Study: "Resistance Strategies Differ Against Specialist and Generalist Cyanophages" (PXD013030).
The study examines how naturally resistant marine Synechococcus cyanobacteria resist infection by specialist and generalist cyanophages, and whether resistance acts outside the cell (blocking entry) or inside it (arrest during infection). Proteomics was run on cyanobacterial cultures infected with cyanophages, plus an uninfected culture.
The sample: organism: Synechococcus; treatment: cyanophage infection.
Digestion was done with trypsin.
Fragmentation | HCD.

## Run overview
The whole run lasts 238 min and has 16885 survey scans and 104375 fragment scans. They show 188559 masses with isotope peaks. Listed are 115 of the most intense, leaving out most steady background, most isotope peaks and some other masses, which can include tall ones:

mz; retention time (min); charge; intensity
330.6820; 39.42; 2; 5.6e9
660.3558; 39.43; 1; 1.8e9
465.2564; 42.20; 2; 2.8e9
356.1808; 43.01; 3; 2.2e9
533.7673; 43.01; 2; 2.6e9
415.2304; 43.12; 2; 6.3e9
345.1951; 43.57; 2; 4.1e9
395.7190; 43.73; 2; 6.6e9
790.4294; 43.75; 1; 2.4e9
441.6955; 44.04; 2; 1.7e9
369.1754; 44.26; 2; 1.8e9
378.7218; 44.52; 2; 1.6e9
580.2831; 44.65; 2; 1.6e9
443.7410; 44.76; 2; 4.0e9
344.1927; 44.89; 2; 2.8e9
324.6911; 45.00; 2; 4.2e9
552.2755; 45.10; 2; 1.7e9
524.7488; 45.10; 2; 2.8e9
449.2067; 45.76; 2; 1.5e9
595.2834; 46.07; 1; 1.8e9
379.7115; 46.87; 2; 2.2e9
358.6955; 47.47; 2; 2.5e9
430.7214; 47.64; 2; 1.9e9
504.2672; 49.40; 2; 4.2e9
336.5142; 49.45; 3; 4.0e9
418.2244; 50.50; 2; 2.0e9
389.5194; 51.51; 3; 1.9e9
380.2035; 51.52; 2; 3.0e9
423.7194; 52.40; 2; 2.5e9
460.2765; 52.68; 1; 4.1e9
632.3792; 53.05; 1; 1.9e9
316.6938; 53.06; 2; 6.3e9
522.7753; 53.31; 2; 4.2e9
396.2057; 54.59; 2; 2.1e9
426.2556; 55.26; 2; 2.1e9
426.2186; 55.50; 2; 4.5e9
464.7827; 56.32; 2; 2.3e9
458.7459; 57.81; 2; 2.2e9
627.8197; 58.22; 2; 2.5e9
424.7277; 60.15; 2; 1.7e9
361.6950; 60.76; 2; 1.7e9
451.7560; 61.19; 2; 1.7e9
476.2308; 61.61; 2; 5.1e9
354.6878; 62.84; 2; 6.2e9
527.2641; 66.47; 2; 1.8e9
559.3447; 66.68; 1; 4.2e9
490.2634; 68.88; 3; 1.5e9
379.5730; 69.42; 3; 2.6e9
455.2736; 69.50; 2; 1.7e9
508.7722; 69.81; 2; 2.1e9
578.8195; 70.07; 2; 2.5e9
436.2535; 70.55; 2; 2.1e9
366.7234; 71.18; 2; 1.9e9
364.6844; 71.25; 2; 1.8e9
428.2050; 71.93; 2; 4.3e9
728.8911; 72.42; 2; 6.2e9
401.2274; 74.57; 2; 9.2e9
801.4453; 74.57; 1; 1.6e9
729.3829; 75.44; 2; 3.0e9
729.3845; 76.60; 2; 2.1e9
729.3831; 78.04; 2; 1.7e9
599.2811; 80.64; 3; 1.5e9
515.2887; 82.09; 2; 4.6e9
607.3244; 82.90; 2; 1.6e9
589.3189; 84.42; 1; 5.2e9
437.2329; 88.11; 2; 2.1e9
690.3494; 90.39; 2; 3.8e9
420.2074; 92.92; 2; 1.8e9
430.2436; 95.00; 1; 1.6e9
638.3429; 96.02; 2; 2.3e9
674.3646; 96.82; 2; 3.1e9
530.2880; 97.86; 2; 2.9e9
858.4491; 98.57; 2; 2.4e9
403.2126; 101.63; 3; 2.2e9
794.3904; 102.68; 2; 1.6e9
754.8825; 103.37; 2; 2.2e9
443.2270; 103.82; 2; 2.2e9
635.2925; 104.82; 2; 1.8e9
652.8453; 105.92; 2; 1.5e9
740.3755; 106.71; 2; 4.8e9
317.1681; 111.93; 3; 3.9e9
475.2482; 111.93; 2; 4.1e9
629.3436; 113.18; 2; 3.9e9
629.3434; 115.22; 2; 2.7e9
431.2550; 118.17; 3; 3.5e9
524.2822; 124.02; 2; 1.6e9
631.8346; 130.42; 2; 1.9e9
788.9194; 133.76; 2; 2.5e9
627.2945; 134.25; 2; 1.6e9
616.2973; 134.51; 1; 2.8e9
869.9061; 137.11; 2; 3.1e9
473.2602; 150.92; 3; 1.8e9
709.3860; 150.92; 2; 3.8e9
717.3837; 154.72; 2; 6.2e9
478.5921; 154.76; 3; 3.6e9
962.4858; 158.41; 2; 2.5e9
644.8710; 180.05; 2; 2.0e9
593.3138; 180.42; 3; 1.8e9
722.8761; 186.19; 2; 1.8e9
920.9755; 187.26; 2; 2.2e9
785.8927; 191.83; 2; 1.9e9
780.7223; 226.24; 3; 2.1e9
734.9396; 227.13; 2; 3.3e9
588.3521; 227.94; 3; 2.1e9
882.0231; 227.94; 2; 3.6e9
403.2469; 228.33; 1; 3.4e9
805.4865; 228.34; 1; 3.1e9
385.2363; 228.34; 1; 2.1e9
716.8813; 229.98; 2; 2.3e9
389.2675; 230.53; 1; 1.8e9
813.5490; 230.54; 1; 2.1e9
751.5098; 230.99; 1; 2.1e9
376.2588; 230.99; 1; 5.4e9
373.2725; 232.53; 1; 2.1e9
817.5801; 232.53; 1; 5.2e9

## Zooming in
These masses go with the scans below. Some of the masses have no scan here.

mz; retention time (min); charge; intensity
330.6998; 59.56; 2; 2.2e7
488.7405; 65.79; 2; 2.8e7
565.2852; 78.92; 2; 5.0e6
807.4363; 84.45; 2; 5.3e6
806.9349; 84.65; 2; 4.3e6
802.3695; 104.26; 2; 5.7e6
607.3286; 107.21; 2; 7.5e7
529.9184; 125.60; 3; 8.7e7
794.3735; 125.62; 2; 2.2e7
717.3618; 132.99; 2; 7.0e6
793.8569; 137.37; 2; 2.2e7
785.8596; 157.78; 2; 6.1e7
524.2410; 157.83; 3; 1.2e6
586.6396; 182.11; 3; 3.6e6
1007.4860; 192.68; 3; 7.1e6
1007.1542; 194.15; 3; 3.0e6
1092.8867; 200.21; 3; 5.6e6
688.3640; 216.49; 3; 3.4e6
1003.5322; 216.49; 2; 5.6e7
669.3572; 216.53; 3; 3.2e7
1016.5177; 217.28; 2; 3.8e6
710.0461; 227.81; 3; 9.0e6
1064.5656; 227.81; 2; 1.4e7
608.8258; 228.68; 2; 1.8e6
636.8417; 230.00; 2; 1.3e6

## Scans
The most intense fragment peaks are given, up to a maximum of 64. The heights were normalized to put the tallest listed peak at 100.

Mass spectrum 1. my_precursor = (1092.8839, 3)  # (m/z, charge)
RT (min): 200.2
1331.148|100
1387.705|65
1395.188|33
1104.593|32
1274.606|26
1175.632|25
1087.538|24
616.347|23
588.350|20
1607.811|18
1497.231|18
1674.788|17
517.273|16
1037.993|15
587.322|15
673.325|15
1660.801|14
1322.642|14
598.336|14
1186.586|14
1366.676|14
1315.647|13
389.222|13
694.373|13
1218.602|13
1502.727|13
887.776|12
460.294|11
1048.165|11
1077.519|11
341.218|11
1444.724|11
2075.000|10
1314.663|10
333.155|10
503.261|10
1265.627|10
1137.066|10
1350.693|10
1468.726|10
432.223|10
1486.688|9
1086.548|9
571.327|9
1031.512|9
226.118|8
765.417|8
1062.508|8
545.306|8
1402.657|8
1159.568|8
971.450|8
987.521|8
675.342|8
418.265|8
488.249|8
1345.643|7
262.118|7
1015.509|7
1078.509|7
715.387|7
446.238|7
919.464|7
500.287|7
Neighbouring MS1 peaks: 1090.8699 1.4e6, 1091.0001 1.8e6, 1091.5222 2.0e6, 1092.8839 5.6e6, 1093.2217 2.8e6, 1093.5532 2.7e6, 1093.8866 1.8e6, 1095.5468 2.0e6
Best candidate: LAVGFGAPQYVVSQK[Carbamidomethyl]GDDPDAPELAFEASLK [70%]
Peak annotations: int PQ at 226.118, int GFG at 262.118, int GFGA at 333.155, b4 at 341.218, y4 at 418.265, int PQYV at 488.249, int VSQK[Carbamidomethyl] at 500.287, b6 at 545.306, int PQYVV at 587.322, a7 at 588.350, b7-H2O at 598.336, b7 at 616.347, y6 at 694.373, y7 at 765.417, y29^3 at 1031.512, y19^2 at 1037.993, b21-NH3^2 at 1078.509, b11-NH3 at 1086.548, y20^2 at 1087.538, y10 at 1104.593, y21^2 at 1137.066, y11 at 1175.632, y22^2 at 1218.602, y24-NH3^2 at 1322.642, y24^2 at 1331.148, y25^2 at 1366.676, y13 at 1387.705, y26^2 at 1395.188, y27^2 at 1468.726, y28^2 at 1497.231, y14 at 1502.727, y16 at 1674.788, y19 at 2075.000

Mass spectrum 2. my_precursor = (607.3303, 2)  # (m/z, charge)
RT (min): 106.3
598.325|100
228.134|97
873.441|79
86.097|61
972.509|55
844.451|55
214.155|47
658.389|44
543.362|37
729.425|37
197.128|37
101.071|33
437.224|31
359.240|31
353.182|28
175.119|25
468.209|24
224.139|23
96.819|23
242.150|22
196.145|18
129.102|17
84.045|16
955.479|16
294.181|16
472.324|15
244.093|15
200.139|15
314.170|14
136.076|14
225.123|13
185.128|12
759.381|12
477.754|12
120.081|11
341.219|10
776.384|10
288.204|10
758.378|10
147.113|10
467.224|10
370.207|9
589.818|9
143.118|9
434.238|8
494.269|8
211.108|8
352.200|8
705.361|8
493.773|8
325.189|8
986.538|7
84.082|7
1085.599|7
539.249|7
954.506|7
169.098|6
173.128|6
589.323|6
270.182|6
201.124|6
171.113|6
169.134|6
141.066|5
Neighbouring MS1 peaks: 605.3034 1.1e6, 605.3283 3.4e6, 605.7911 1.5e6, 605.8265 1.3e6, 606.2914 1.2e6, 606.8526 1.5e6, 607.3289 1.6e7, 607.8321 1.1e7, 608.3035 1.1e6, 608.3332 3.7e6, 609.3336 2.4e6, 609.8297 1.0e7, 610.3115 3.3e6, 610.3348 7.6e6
Best candidate: QLQDADAIALR [99%]
Peak annotations: imm Q-NH3 at 84.045, imm L/I at 86.097, a1 at 101.071, y1 at 175.119, int AI at 185.128, a2 at 214.155, b2-H2O at 224.139, b2-NH3 at 225.123, b2 at 242.150, int QD at 244.093, y2 at 288.204, b3-H2O at 352.200, b3-NH3 at 353.182, y3 at 359.240, b3 at 370.207, b4-H2O at 467.224, b4-NH3 at 468.209, y4 at 472.324, y9-H2O^2 at 477.754, b5-NH3 at 539.249, y5 at 543.362, p-H2O^2 at 598.325, y6 at 658.389, y7 at 729.425, y8 at 844.451, y9-H2O at 954.506, y9-NH3 at 955.479, y9 at 972.509, y10 at 1085.599

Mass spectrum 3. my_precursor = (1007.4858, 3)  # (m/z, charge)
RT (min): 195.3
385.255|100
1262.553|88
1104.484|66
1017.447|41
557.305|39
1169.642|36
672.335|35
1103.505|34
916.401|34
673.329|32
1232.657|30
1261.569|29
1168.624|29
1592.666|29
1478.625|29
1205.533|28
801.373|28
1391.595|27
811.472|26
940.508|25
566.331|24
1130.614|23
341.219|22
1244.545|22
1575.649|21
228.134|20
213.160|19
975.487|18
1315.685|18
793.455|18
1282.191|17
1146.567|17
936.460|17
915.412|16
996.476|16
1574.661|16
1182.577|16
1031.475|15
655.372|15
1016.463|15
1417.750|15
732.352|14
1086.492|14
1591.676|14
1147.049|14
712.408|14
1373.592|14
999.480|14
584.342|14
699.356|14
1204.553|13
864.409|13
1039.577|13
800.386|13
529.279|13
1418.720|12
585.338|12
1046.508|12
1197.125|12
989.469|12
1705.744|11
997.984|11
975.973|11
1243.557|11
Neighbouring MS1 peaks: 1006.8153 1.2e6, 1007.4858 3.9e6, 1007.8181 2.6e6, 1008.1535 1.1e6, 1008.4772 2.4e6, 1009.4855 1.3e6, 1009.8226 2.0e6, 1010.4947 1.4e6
Best candidate: LVQGSVAGVEVEFLNSEGTSTDEN[Deamidated]GDPIR [99%]
Peak annotations: b2 at 213.160, int VQ at 228.134, b3 at 341.219, y3 at 385.255, y5 at 557.305, b6-H2O at 566.331, b6 at 584.342, b7 at 655.372, y6 at 672.335, b8 at 712.408, b9-H2O at 793.455, y7 at 801.373, b9 at 811.472, y8 at 916.401, b10 at 940.508, y9 at 1017.447, b11 at 1039.577, y10 at 1104.484, b12 at 1168.624, y11 at 1205.533, y12-H2O at 1244.545, y12 at 1262.553, b13 at 1315.685, y13-H2O at 1373.592, y13 at 1391.595, y14 at 1478.625, y15-H2O at 1574.661, y15-NH3 at 1575.649, y15 at 1592.666, y16 at 1705.744

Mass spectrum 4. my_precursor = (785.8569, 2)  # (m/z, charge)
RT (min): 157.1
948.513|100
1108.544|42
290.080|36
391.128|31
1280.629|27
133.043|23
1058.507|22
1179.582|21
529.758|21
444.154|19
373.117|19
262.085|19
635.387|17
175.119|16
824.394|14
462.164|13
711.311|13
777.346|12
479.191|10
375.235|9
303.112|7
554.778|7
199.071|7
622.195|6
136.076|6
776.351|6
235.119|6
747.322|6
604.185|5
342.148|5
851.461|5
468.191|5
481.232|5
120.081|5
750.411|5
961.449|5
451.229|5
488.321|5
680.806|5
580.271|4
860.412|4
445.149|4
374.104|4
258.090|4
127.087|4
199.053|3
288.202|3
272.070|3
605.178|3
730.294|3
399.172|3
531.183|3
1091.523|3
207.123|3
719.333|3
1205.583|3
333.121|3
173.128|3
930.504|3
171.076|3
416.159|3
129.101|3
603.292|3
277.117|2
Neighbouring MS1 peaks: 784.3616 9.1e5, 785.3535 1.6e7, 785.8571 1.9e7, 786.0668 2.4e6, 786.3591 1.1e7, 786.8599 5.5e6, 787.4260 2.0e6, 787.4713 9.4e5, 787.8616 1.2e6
Best candidate: [Gln->pyro-Glu]-QVMGNPHLMEFER [99%]
Peak annotations: imm F at 120.081, y1 at 175.119, int MGN at 303.112, b3 at 342.148, b4 at 399.172, y3 at 451.229, y7^2 at 481.232, y8^2 at 529.758, y4 at 580.271, y11^2 at 680.806, y5 at 711.311, a7 at 719.333, b7-NH3 at 730.294, b7 at 747.322, p-NH3^2 at 777.346, y6 at 824.394, b8 at 860.412, y7 at 961.449, y8 at 1058.507
Probably co-isolated: C[Carbamidomethyl]ETAC[Carbamidomethyl]PTDFLSIR [z=2] - y2 at 288.202, b2 at 290.080, y3 at 375.235, b3 at 391.128, b4 at 462.164, y4 at 488.321, b5 at 622.195, y5 at 635.387, y6 at 750.411, y7 at 851.461, y8 at 948.513, y9 at 1108.544, y10 at 1179.582, y11 at 1280.629

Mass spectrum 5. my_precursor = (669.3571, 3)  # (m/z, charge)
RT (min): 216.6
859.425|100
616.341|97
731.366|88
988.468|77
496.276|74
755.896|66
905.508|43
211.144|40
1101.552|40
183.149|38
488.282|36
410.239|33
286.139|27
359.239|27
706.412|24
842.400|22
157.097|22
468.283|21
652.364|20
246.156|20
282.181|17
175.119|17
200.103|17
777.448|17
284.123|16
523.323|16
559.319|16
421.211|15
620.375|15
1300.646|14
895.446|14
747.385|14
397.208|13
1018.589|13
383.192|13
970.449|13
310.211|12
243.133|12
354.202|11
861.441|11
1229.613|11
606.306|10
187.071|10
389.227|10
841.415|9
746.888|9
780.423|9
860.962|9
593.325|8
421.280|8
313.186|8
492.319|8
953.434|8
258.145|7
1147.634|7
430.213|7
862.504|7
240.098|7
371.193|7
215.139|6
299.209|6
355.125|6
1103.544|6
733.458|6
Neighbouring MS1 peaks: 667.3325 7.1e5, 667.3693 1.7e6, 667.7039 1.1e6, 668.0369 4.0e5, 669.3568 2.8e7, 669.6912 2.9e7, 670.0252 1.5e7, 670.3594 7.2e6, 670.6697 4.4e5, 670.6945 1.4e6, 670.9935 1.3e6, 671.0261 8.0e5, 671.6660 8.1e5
Best candidate: VGEPLPLAQLEQDGAELAR [99%]
Peak annotations: b2 at 157.097, y1 at 175.119, int PL-CO at 183.149, int GE at 187.071, int AQ at 200.103, int PL at 211.144, int LE-CO at 215.139, int LE at 243.133, y2 at 246.156, a3 at 258.145, int PLA at 282.181, int GEP at 284.123, b3 at 286.139, int LAQ at 313.186, y3 at 359.239, int QLE at 371.193, b4 at 383.192, int GEPL at 397.208, int PLAQ at 410.239, y8-H2O^2 at 421.211, int PLPL at 421.280, y8^2 at 430.213, a5 at 468.283, y4 at 488.282, int PLPLA at 492.319, b5 at 496.276, int PLAQL at 523.323, y5 at 559.319, b6 at 593.325, y11-H2O^2 at 606.306, y6 at 616.341, int PLPLAQ at 620.375, int PLAQLE at 652.364, b7 at 706.412, y7 at 731.366, y14-H2O^2 at 746.888, y14-NH3^2 at 747.385, y14^2 at 755.896, b8 at 777.448, y8-H2O at 841.415, y8-NH3 at 842.400, y8 at 859.425, y16^2 at 860.962, b9 at 905.508, y9-H2O at 970.449, y9 at 988.468, b10 at 1018.589, y10 at 1101.552, b11 at 1147.634, y11 at 1229.613, y12 at 1300.646

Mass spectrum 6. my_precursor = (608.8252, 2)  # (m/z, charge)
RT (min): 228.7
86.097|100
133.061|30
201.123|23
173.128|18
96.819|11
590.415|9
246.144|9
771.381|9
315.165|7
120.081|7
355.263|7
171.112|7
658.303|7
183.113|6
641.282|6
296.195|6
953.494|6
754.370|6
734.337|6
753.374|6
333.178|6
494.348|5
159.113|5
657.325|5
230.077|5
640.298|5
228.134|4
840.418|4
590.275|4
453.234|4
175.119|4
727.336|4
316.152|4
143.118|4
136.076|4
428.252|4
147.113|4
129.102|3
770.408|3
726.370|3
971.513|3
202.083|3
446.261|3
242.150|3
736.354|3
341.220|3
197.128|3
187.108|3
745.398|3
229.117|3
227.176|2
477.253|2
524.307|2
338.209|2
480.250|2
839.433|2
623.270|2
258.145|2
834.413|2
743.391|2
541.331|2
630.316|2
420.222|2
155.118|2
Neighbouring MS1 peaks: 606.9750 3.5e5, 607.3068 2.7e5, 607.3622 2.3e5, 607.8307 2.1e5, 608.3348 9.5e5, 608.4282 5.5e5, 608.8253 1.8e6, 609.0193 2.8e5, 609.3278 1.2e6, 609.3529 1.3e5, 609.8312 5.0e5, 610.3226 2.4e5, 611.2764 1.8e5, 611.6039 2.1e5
Best candidate: DNLSN[Deamidated]LLLSLGG [80%]; DN[Deamidated]LSNLLLSLGG [10%]
The peaks do not settle the modification site.
Peak annotations for the leading candidate: imm L/I at 86.097, y2 at 133.061, int LG-CO at 143.118, int LG at 171.112, int LS-CO at 173.128, int LS-H2O at 183.113, int LS at 201.123, a2 at 202.083, int LL at 227.176, y3-H2O at 228.134, int N[Deamidated]L at 229.117, b2 at 230.077, y3 at 246.144, int SLG at 258.145, a3 at 315.165, int LSN[Deamidated] at 316.152, y4 at 333.178, y5-H2O at 428.252, y5 at 446.261, y6-H2O at 541.331, b6-H2O at 640.298, b6-NH3 at 641.282, b6 at 658.303, a7 at 743.391, b7-H2O at 753.374, b7-NH3 at 754.370, b7 at 771.381, b9-H2O at 953.494, b9 at 971.513

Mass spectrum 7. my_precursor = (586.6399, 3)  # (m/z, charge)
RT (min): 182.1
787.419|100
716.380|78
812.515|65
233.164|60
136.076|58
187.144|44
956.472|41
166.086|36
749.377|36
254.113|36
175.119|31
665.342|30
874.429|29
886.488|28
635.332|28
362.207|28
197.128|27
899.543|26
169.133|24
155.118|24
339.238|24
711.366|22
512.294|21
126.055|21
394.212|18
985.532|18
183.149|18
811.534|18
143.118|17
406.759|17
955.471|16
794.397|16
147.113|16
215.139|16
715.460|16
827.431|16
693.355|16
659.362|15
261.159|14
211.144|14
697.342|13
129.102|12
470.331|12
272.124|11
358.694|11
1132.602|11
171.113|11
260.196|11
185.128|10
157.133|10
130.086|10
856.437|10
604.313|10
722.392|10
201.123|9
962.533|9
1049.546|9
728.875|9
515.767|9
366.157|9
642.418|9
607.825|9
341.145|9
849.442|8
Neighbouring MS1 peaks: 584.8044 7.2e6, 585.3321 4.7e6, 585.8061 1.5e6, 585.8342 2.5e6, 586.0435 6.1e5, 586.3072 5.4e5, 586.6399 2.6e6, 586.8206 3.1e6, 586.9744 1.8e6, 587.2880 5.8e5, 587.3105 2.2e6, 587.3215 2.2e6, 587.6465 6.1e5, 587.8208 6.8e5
Best candidate: LFPMHFGGDNPATLLK [99%]
Peak annotations: y1-H2O at 129.102, y1-NH3 at 130.086, y1 at 147.113, y3^2 at 187.144, a2 at 233.164, y2 at 260.196, b2 at 261.159, y12^2 at 635.332, y6 at 642.418, y14^2 at 749.377, y10 at 985.532, y11 at 1132.602

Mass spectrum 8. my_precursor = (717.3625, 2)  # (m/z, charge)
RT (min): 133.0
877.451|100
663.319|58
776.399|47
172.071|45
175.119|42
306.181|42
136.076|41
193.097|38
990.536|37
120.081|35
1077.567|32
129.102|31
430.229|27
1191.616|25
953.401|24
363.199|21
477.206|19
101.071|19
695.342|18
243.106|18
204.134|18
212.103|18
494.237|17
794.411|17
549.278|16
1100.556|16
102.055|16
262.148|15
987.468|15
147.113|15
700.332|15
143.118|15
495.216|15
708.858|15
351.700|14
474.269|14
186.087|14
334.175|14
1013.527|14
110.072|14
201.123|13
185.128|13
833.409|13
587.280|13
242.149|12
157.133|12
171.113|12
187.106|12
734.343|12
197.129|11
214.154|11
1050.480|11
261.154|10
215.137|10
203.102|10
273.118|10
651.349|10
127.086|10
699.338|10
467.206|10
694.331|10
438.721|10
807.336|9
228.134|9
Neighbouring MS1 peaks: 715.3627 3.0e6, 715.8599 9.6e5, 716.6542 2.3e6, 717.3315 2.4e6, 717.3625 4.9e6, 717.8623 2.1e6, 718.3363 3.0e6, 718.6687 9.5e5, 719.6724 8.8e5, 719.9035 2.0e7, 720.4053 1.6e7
Best candidate: GNANSLTINWTSR [99%]
Peak annotations: b2 at 172.071, y1 at 175.119, b3 at 243.106, y2 at 262.148, int ANS at 273.118, y3 at 363.199, y4 at 549.278, y5 at 663.319, y6 at 776.399, y7 at 877.451, y8 at 990.536, y9 at 1077.567, y10 at 1191.616

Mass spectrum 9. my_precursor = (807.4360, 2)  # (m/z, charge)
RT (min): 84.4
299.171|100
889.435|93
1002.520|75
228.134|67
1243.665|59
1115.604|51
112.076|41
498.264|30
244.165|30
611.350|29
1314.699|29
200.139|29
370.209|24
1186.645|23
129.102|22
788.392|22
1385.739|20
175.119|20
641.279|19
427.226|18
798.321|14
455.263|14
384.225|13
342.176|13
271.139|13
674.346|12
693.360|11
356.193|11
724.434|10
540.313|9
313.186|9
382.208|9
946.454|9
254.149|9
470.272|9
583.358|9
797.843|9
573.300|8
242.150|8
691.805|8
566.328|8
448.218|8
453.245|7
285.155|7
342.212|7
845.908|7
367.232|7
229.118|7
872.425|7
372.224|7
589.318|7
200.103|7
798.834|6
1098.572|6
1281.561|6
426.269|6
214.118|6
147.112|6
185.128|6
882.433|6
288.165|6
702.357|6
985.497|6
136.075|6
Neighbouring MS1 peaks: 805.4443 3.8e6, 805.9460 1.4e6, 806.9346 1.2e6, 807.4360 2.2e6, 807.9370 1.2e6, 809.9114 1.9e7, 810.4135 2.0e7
Best candidate: VQAAGAGADLISLRDR picked at isotope +1 [50%]
Peak annotations: y1 at 175.119, int QA at 200.103, a2 at 200.139, b2 at 228.134, int DL at 229.118, int QAA at 271.139, b3 at 299.171, a4 at 342.212, b4 at 370.209, b5 at 427.226, a6 at 470.272, b6 at 498.264, y10-NH3 at 1098.572, y10 at 1115.604, y11 at 1186.645, y12 at 1243.665, y13 at 1314.699, y14 at 1385.739

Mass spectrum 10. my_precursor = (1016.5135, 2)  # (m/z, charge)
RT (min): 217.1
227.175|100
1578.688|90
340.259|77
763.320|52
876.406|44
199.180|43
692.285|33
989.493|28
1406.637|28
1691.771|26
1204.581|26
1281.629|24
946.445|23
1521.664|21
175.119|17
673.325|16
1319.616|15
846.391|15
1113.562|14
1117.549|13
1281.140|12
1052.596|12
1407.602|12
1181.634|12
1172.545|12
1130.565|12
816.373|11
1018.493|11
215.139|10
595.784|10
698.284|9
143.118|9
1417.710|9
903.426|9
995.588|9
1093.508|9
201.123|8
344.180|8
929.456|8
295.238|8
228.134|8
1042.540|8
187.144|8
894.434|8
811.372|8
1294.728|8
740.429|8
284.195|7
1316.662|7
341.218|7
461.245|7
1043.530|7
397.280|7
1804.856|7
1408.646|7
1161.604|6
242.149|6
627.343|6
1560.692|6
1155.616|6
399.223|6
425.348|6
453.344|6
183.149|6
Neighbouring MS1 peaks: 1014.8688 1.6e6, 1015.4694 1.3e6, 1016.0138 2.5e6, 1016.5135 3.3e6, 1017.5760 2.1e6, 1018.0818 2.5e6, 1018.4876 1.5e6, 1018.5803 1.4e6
Best candidate: unknown

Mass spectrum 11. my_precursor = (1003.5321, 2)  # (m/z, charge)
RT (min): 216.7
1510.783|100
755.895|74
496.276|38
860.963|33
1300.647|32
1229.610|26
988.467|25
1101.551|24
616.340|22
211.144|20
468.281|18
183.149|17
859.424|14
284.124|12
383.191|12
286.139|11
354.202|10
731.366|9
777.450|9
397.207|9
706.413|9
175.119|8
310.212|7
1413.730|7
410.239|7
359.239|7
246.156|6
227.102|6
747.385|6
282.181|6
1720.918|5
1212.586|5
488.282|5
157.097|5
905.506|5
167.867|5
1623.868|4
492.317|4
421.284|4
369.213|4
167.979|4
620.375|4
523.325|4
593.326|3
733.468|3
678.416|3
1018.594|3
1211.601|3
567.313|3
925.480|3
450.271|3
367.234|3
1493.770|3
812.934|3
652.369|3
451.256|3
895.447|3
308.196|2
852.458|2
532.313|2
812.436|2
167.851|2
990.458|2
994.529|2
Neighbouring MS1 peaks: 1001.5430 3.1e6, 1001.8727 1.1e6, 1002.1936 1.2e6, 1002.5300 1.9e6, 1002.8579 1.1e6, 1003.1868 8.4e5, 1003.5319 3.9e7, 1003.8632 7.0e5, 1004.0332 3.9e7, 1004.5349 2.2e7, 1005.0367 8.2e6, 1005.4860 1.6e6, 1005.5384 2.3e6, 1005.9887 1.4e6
Same neutral mass as scan 5, at another charge and at about the same time. Recurring here: that scan's y7, y8, y9, y10, y11, y12, y14^2 and y16^2.
Best candidate: VGEPLPLAQLEQDGAELAR [99%]
Peak annotations: b2 at 157.097, y1 at 175.119, int PL-CO at 183.149, int PL at 211.144, int EP at 227.102, y2 at 246.156, int PLA at 282.181, int GEP at 284.124, b3 at 286.139, int PLP at 308.196, y3 at 359.239, b4 at 383.191, int GEPL at 397.207, int PLAQ at 410.239, a5 at 468.281, y4 at 488.282, int PLPLA at 492.317, b5 at 496.276, int PLAQL at 523.325, b6 at 593.326, y6 at 616.340, int PLPLAQ at 620.375, int PLAQLE at 652.369, a7 at 678.416, b7 at 706.413, y7 at 731.366, y14-NH3^2 at 747.385, y14^2 at 755.895, b8 at 777.450, y15^2 at 812.436, y15^2 13C at 812.934, y16-NH3^2 at 852.458, y8 at 859.424, y16^2 at 860.963, b9 at 905.506, y17^2 at 925.480, y9 at 988.467, p-H2O^2 at 994.529, b10 at 1018.594, y10 at 1101.551, y11-H2O at 1211.601, y11-NH3 at 1212.586, y11 at 1229.610, y12 at 1300.647, y13 at 1413.730, y14 at 1510.783, y15 at 1623.868, y16 at 1720.918

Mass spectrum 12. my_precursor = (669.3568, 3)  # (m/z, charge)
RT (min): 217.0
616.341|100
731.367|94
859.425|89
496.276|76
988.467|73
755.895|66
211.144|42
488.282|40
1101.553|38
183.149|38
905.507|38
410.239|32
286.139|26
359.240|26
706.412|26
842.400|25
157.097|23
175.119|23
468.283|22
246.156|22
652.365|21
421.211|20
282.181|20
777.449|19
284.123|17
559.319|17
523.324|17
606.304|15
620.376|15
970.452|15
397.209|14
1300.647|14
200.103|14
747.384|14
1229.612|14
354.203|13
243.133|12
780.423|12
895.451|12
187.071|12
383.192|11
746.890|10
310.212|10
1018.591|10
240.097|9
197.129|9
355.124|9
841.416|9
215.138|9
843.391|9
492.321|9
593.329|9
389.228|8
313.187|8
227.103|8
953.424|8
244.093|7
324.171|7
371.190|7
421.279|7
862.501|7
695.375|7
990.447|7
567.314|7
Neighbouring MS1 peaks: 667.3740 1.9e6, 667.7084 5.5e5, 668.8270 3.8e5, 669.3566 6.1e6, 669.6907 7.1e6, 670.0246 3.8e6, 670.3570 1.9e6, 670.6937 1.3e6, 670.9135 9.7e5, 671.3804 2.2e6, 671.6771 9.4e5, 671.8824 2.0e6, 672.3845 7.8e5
The same precursor as scan 5 and at about the same time. Recurring here: scan 5's y6, y7, y8, y9, y10, y11, y12 and y14^2.
Best candidate: VGEPLPLAQLEQDGAELAR [99%]
Peak annotations: b2 at 157.097, y1 at 175.119, int PL-CO at 183.149, int GE at 187.071, int AQ at 200.103, int PL at 211.144, int LE-CO at 215.138, int EP at 227.103, int LE at 243.133, int QD at 244.093, y2 at 246.156, int PLA at 282.181, int GEP at 284.123, b3 at 286.139, int LAQ at 313.187, y3 at 359.240, int QLE at 371.190, b4 at 383.192, int GEPL at 397.209, int PLAQ at 410.239, y8-H2O^2 at 421.211, int PLPL at 421.279, a5 at 468.283, y4 at 488.282, int PLPLA at 492.321, b5 at 496.276, int PLAQL at 523.324, y5 at 559.319, b6 at 593.329, y11-H2O^2 at 606.304, y6 at 616.341, int PLPLAQ at 620.376, int PLAQLE at 652.365, b7 at 706.412, y7 at 731.367, y14-H2O^2 at 746.890, y14-NH3^2 at 747.384, y14^2 at 755.895, b8 at 777.449, y8-H2O at 841.416, y8-NH3 at 842.400, y8 at 859.425, b9 at 905.507, y9-H2O at 970.452, y9 at 988.467, b10 at 1018.591, y10 at 1101.553, y11 at 1229.612, y12 at 1300.647

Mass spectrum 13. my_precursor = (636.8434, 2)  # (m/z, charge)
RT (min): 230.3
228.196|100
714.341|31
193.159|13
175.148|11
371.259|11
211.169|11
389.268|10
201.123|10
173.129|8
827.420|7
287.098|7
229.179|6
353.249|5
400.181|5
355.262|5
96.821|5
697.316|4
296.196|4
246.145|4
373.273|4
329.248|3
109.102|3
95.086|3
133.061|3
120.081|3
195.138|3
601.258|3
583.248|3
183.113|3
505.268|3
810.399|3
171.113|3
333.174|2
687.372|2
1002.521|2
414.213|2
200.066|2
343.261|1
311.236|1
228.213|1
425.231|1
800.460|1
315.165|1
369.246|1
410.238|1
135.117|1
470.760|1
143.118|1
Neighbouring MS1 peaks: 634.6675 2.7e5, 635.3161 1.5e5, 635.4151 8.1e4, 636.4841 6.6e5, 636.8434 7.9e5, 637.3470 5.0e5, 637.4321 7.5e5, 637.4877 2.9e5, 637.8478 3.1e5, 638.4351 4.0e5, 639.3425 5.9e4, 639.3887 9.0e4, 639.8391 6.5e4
Best candidate: [Carbamidomethyl]-DNLSNLLLSLGG [60%]; D[Carbamidomethyl]NLSNLLLSLGG [10%]
The peaks do not settle the modification site.
Peak annotations for the leading candidate: y2 at 133.061, y3 at 246.145, b2 at 287.098, y4-H2O at 315.165, y4 at 333.174, b3 at 400.181, b5-H2O at 583.248, b5 at 601.258, b6-NH3 at 697.316, b6 at 714.341, b7-NH3 at 810.399, b7 at 827.420

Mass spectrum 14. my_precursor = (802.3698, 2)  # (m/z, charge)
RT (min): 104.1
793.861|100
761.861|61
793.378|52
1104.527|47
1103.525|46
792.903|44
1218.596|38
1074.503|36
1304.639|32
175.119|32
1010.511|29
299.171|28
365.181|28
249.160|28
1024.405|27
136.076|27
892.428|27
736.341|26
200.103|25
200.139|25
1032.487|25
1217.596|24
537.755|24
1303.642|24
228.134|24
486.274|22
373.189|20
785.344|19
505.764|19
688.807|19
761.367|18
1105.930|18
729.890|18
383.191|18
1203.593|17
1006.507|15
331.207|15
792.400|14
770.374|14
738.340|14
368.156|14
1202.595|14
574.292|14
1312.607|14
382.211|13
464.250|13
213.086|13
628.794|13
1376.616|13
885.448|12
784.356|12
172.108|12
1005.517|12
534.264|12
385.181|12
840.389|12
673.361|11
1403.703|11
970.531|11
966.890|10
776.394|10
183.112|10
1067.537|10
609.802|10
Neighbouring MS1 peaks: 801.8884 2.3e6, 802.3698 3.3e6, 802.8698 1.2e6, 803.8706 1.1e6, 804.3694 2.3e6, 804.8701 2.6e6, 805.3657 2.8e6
Best candidate: QVMGNPHLM[Oxidation]EFER [90%]
Peak annotations: y1 at 175.119, a2 at 200.139, b2 at 228.134, y8^2 at 537.755, y11^2 at 688.807, y12^2 at 738.340, p-CH4SO^2 at 770.374, y6-CH4SO at 776.394, p-NH3^2 at 793.861, y6 at 840.389, y8 at 1074.503, y11-CH4SO at 1312.607, y11 at 1376.616
Probably co-isolated: VGGGNPDLGVAMASSNR [z=2] - b5 at 385.181, y5 at 534.264, y7 at 736.341, y9 at 892.428, y10 at 1005.517, y12 at 1217.596

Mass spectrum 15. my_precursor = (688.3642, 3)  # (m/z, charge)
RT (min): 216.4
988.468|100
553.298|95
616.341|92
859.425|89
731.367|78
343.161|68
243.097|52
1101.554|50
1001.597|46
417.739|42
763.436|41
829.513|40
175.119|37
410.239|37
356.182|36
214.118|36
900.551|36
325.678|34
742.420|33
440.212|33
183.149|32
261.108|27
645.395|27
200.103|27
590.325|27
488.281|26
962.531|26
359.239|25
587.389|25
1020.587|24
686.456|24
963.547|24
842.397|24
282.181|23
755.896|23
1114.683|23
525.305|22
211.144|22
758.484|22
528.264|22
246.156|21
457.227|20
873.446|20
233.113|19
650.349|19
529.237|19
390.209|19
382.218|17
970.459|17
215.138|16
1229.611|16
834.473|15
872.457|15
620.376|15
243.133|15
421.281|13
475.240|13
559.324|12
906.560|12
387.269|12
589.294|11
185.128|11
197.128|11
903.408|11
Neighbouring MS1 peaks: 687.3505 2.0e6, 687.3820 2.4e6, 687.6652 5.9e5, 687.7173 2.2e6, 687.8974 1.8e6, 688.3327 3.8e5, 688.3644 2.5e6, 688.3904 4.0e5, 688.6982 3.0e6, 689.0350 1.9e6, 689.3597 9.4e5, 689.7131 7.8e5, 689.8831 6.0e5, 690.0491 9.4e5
Against scan 11, this peptide measures about 57.02 Da heavier. Shared peaks include that scan's y4, y6, y7, y8, y9, y10, y11 and y14^2. Shifted by that mass: that scan's b2 to 214.118, b3 to 343.161, b4 to 440.212, b5 to 553.298, b6 to 650.349.
Best candidate: [Carbamidomethyl]-VGEPLPLAQLEQDGAELAR [65%]
Peak annotations: y1 at 175.119, int PL-CO at 183.149, int LA at 185.128, int AQ at 200.103, int PL at 211.144, b2 at 214.118, int LE-CO at 215.138, int LE at 243.133, y2 at 246.156, int PLA at 282.181, b3 at 343.161, y3 at 359.239, int PLAQ at 410.239, int PLPL at 421.281, b4 at 440.212, y4 at 488.281, a5 at 525.305, b5 at 553.298, y5 at 559.324, y6 at 616.341, int PLPLAQ at 620.376, b6 at 650.349, y7 at 731.367, y14^2 at 755.896, b7 at 763.436, b8 at 834.473, y8-NH3 at 842.397, y8 at 859.425, b9 at 962.531, y9-H2O at 970.459, y9 at 988.468, y10 at 1101.554, y11 at 1229.611

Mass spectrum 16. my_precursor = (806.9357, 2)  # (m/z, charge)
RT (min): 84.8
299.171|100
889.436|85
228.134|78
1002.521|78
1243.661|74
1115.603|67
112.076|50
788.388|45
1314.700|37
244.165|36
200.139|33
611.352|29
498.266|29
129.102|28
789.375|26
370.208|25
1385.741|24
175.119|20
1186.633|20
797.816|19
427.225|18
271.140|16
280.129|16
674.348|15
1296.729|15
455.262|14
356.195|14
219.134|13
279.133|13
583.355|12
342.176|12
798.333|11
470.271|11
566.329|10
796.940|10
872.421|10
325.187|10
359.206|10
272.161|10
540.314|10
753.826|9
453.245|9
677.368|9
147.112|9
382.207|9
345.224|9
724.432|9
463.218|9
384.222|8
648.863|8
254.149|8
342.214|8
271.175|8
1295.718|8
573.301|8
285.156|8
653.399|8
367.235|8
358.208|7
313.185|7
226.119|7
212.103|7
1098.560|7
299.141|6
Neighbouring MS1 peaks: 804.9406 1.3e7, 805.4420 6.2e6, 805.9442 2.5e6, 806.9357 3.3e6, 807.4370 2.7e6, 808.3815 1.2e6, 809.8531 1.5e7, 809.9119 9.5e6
Best candidate: unknown

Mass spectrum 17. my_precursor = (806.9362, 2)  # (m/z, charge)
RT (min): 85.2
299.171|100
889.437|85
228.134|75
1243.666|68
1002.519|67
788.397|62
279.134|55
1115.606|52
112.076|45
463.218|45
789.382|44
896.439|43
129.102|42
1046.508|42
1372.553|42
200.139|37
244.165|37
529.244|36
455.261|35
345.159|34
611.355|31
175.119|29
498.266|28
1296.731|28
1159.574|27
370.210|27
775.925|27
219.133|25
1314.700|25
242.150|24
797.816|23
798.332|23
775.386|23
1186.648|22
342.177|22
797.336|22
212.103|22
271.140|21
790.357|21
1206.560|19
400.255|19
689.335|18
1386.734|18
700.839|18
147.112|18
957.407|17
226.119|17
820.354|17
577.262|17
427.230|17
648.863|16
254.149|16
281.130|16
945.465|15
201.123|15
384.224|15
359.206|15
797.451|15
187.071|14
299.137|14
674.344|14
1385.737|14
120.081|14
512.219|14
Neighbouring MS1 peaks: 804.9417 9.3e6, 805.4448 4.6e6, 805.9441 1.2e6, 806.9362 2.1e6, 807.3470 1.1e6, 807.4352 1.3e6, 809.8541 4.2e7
Best candidate: VQAAGAGADLISLRDR [35%]
Peak annotations: y1 at 175.119, a2 at 200.139, b2 at 228.134, int QAA at 271.140, b3 at 299.171, b4 at 370.210, b5 at 427.230, b6 at 498.266, y13-H2O^2 at 648.863, y10 at 1115.606, y11 at 1186.648, y12 at 1243.666, y13 at 1314.700, y14 at 1385.737, y14 13C at 1386.734

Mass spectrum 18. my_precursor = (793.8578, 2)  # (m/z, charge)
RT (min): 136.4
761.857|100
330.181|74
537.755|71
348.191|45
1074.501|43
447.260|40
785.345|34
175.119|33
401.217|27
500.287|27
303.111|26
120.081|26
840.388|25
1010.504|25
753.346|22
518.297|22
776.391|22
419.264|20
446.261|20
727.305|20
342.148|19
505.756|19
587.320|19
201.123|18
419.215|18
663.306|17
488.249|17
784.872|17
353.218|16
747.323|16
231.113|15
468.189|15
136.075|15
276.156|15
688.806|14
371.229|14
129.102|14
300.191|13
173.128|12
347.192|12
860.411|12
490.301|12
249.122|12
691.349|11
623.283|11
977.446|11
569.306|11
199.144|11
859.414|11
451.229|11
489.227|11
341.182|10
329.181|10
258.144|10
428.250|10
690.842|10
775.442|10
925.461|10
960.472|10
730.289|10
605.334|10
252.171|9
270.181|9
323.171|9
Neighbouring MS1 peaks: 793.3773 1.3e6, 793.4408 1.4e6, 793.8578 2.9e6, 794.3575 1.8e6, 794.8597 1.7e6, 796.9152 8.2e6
Against scan 4, the neutral mass is about 16.00 Da heavier. Recurring here: that scan's b3, b7, b8, y1 and y3. Moved by the same mass, divided by the ion's charge: that scan's y5 to 727.305, y6 to 840.388, y7 to 977.446, y7^2 to 489.227, y8 to 1074.501.
Best candidate: [Gln->pyro-Glu]-QVMGNPHLM[Oxidation]EFER [99%]
Peak annotations: imm F at 120.081, y1 at 175.119, int MGN at 303.111, b3 at 342.148, y3 at 451.229, y7^2 at 489.227, y8-CH4SO^2 at 505.756, y8^2 at 537.755, y10^2 at 623.283, y5-CH4SO at 663.306, y11^2 at 688.806, y5 at 727.305, b7-NH3 at 730.289, b7 at 747.323, p-CH4SO^2 at 761.857, y6-CH4SO at 776.391, p-NH3^2 at 785.345, y6 at 840.388, b8 at 860.411, y7 at 977.446, y8-CH4SO at 1010.504, y8 at 1074.501

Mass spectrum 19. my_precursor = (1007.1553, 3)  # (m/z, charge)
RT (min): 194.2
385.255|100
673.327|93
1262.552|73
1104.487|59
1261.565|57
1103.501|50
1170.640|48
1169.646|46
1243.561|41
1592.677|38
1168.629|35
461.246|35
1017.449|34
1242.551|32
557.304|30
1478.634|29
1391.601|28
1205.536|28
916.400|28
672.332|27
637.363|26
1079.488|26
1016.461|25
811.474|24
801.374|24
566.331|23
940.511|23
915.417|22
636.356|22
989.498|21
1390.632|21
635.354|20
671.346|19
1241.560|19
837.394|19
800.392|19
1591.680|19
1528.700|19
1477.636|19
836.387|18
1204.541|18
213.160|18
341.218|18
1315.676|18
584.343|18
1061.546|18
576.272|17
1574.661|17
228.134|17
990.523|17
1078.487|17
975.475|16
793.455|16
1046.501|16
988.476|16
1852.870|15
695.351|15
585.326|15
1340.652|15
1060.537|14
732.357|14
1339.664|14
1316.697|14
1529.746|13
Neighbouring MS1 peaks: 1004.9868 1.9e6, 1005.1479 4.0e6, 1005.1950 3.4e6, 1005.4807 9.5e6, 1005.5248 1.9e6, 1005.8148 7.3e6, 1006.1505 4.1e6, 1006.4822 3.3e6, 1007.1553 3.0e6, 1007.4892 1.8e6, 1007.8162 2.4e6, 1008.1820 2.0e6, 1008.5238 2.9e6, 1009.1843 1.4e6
Against scan 3, this peptide measures about 0.99 Da lighter. Shared peaks include scan 3's b3, b6, b9, b10, b12, b13, y3 and y5. Shifted by that mass: that scan's y6 to 671.346, y7 to 800.392, y8 to 915.417, y9 to 1016.461, y10 to 1103.501.
Best candidate: LVQGSVAGVEVEFLNSEGTSTDENGDPIR [99%]
Peak annotations: b2 at 213.160, int VAG at 228.134, b3 at 341.218, y3 at 385.255, y5 at 557.304, b6-H2O at 566.331, b6 at 584.343, b7-H2O at 637.363, y6 at 671.346, b9-H2O at 793.455, y7 at 800.392, b9 at 811.474, y8 at 915.417, b10 at 940.511, y9 at 1016.461, y10 at 1103.501, b12 at 1168.629, y11 at 1204.541, y12-H2O at 1243.561, y12 at 1261.565, b13 at 1315.676, y14 at 1477.636, y14 13C at 1478.634, y15-NH3 at 1574.661, y15 at 1591.680

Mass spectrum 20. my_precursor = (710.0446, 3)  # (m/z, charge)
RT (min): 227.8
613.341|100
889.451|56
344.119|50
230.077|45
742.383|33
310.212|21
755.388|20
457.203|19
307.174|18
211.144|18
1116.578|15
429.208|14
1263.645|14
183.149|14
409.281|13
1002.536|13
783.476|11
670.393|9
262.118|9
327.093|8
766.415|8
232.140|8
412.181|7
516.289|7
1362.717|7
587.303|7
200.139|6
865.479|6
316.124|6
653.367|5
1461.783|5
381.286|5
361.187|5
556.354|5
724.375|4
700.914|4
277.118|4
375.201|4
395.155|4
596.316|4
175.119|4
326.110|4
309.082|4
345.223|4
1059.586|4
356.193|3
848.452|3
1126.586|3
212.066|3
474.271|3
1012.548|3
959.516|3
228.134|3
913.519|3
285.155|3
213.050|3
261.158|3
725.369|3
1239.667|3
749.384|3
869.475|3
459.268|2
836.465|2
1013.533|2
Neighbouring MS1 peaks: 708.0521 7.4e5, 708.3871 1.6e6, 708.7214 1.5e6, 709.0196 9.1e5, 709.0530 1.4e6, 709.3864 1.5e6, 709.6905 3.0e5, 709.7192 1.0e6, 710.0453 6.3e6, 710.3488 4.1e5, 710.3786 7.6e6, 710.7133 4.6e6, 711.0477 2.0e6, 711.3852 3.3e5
Best candidate: DNNIPIVVFNLFEPGNIGR [99%]
Peak annotations: y1 at 175.119, int IP-CO at 183.149, int NI-CO at 200.139, int IP at 211.144, b2-H2O at 212.066, b2-NH3 at 213.050, int NI at 228.134, b2 at 230.077, y2 at 232.140, int LF at 261.158, int FN at 262.118, int FE at 277.118, int GNI at 285.155, y6^2 at 307.174, int PIV at 310.212, a3 at 316.124, b3-H2O at 326.110, b3-NH3 at 327.093, b3 at 344.119, y3 at 345.223, int VFN at 361.187, int FNL at 375.201, int PIVV at 409.281, a4 at 429.208, b4 at 457.203, y4 at 459.268, int VFNL at 474.271, y5 at 516.289, y6-NH3 at 596.316, y6 at 613.341, int PIVVFN at 670.393, y7-H2O at 724.375, y7 at 742.383, b7-NH3 at 749.384, b7 at 766.415, y15^2 at 836.465, b8-NH3 at 848.452, b8 at 865.479, y8 at 889.451, y9 at 1002.536, b9 at 1012.548, y10 at 1116.578, b10 at 1126.586, b11 at 1239.667, y11 at 1263.645, y12 at 1362.717, y13 at 1461.783

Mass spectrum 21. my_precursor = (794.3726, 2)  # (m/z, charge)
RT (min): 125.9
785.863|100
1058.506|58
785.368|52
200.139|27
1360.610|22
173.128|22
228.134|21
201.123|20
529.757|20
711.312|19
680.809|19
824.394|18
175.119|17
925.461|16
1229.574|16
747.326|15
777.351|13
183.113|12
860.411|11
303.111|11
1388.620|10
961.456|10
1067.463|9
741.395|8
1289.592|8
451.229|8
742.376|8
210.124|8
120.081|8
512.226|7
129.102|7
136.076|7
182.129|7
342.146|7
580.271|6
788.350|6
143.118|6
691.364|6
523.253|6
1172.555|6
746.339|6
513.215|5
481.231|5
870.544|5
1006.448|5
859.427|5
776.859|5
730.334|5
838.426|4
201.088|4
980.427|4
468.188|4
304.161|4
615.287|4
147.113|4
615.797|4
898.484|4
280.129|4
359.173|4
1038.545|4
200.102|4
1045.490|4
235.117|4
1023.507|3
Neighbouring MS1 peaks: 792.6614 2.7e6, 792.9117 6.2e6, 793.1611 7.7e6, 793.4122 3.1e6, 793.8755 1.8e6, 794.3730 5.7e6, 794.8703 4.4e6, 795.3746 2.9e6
Relative to scan 14, this peptide measures about 15.99 Da lighter. Recurring here: that scan's b2 and y1. Shifted by that mass, divided by the ion's charge: that scan's y6 to 824.394, y8 to 1058.506, y8^2 to 529.757, y11 to 1360.610, y11^2 to 680.809.
Best candidate: QVMGNPHLMEFER [99%]
Peak annotations: imm F at 120.081, y1 at 175.119, a2 at 200.139, b2-H2O at 210.124, b2 at 228.134, int PH at 235.117, int MGN at 303.111, y2 at 304.161, b3-NH3 at 342.146, b3 at 359.173, y3 at 451.229, y7^2 at 481.231, b5-H2O at 512.226, b5-NH3 at 513.215, y8^2 at 529.757, y4 at 580.271, y10^2 at 615.287, y11^2 at 680.809, y5 at 711.312, b7-H2O at 746.339, b7-NH3 at 747.326, p-H2O^2 at 785.368, p-NH3^2 at 785.863, y6 at 824.394, b8-H2O at 859.427, b8-NH3 at 860.411, y7 at 961.456, y8 at 1058.506, y9 at 1172.555, y10 at 1229.574, y11 at 1360.610

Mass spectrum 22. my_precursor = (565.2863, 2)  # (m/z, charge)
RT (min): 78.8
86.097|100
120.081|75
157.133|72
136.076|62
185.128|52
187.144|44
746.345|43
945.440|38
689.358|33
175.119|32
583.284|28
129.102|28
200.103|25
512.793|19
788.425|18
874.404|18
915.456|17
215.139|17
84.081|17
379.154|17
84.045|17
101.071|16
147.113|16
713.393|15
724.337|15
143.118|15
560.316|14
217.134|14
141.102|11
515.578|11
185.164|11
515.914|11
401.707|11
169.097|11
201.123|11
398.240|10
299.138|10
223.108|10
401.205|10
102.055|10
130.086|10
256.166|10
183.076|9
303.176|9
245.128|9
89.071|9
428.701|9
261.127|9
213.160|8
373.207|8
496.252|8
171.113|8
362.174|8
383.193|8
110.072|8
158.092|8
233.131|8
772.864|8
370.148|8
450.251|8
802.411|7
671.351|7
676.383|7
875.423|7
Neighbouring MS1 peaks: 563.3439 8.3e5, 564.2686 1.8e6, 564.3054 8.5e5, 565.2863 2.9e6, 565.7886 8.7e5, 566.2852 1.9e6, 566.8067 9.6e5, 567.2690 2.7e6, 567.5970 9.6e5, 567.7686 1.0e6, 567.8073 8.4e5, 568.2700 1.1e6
Best candidate: AIAQYSYTGR [99%]
Peak annotations: imm Q-NH3 at 84.045, imm L/I at 86.097, imm Q at 101.071, imm Y at 136.076, a2 at 157.133, y1-NH3 at 158.092, y1 at 175.119, b2 at 185.128, b3 at 256.166, y7-H2O^2 at 428.701, y4 at 496.252, y5 at 583.284, y6 at 746.345, y7 at 874.404, y8 at 945.440

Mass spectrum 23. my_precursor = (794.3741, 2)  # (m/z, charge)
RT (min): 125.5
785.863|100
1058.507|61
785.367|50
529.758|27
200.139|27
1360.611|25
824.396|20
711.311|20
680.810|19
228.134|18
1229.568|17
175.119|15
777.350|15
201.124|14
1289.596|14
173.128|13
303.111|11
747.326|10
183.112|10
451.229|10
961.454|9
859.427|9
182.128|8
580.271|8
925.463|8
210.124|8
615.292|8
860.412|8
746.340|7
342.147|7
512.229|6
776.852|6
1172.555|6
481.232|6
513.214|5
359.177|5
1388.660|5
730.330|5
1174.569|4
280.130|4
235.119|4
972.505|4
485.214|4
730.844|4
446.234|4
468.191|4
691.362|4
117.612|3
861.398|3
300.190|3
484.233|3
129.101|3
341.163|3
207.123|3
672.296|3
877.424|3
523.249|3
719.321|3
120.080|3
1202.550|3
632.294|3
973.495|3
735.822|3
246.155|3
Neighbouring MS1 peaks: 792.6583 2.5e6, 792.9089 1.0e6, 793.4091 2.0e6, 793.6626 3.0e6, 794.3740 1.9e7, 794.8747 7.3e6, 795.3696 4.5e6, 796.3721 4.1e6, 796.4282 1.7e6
Same precursor as scan 21 and at about the same time. Recurring here: that scan's y7^2, y8, y8^2, y9, y10, y10^2, y11 and y11^2.
Best candidate: QVMGNPHLMEFER [99%]
Peak annotations: imm F at 120.080, y1 at 175.119, a2 at 200.139, int PH-CO at 207.123, b2-H2O at 210.124, b2 at 228.134, int PH at 235.119, int MGN at 303.111, b3-H2O at 341.163, b3-NH3 at 342.147, b3 at 359.177, y3 at 451.229, y7^2 at 481.232, b5-H2O at 512.229, b5-NH3 at 513.214, y8^2 at 529.758, y4 at 580.271, y10^2 at 615.292, y11-NH3^2 at 672.296, y11^2 at 680.810, y5 at 711.311, b7-H2O at 746.340, b7-NH3 at 747.326, p-H2O^2 at 785.367, p-NH3^2 at 785.863, y6 at 824.396, b8-H2O at 859.427, b8-NH3 at 860.412, y7 at 961.454, y8 at 1058.507, y9 at 1172.555, y10 at 1229.568, y11 at 1360.611

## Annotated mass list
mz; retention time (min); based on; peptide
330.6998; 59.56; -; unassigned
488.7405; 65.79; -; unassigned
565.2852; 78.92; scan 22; AIAQYSYTGR
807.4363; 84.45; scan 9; VQAAGAGADLISLRDR picked at isotope +1 (only a guess)
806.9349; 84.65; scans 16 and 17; VQAAGAGADLISLRDR (only a guess)
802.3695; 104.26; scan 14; QVMGNPHLM[Oxidation]EFER
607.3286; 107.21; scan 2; QLQDADAIALR
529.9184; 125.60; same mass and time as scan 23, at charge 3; QVMGNPHLMEFER
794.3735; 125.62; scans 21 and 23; QVMGNPHLMEFER
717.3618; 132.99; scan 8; GNANSLTINWTSR
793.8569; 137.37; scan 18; [Gln->pyro-Glu]-QVMGNPHLM[Oxidation]EFER
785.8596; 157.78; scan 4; [Gln->pyro-Glu]-QVMGNPHLMEFER
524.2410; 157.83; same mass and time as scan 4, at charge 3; [Gln->pyro-Glu]-QVMGNPHLMEFER
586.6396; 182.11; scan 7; LFPMHFGGDNPATLLK
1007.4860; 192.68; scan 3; LVQGSVAGVEVEFLNSEGTSTDEN[Deamidated]GDPIR
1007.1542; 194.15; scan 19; LVQGSVAGVEVEFLNSEGTSTDENGDPIR
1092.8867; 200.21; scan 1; LAVGFGAPQYVVSQK[Carbamidomethyl]GDDPDAPELAFEASLK (uncertain)
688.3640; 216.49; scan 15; [Carbamidomethyl]-VGEPLPLAQLEQDGAELAR (uncertain)
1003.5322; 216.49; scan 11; VGEPLPLAQLEQDGAELAR
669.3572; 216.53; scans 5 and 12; VGEPLPLAQLEQDGAELAR
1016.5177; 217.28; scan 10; unassigned
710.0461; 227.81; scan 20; DNNIPIVVFNLFEPGNIGR
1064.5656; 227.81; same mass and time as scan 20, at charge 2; DNNIPIVVFNLFEPGNIGR
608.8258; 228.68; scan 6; DNLSN[Deamidated]LLLSLGG (site uncertain)
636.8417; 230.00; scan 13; [Carbamidomethyl]-DNLSNLLLSLGG (uncertain)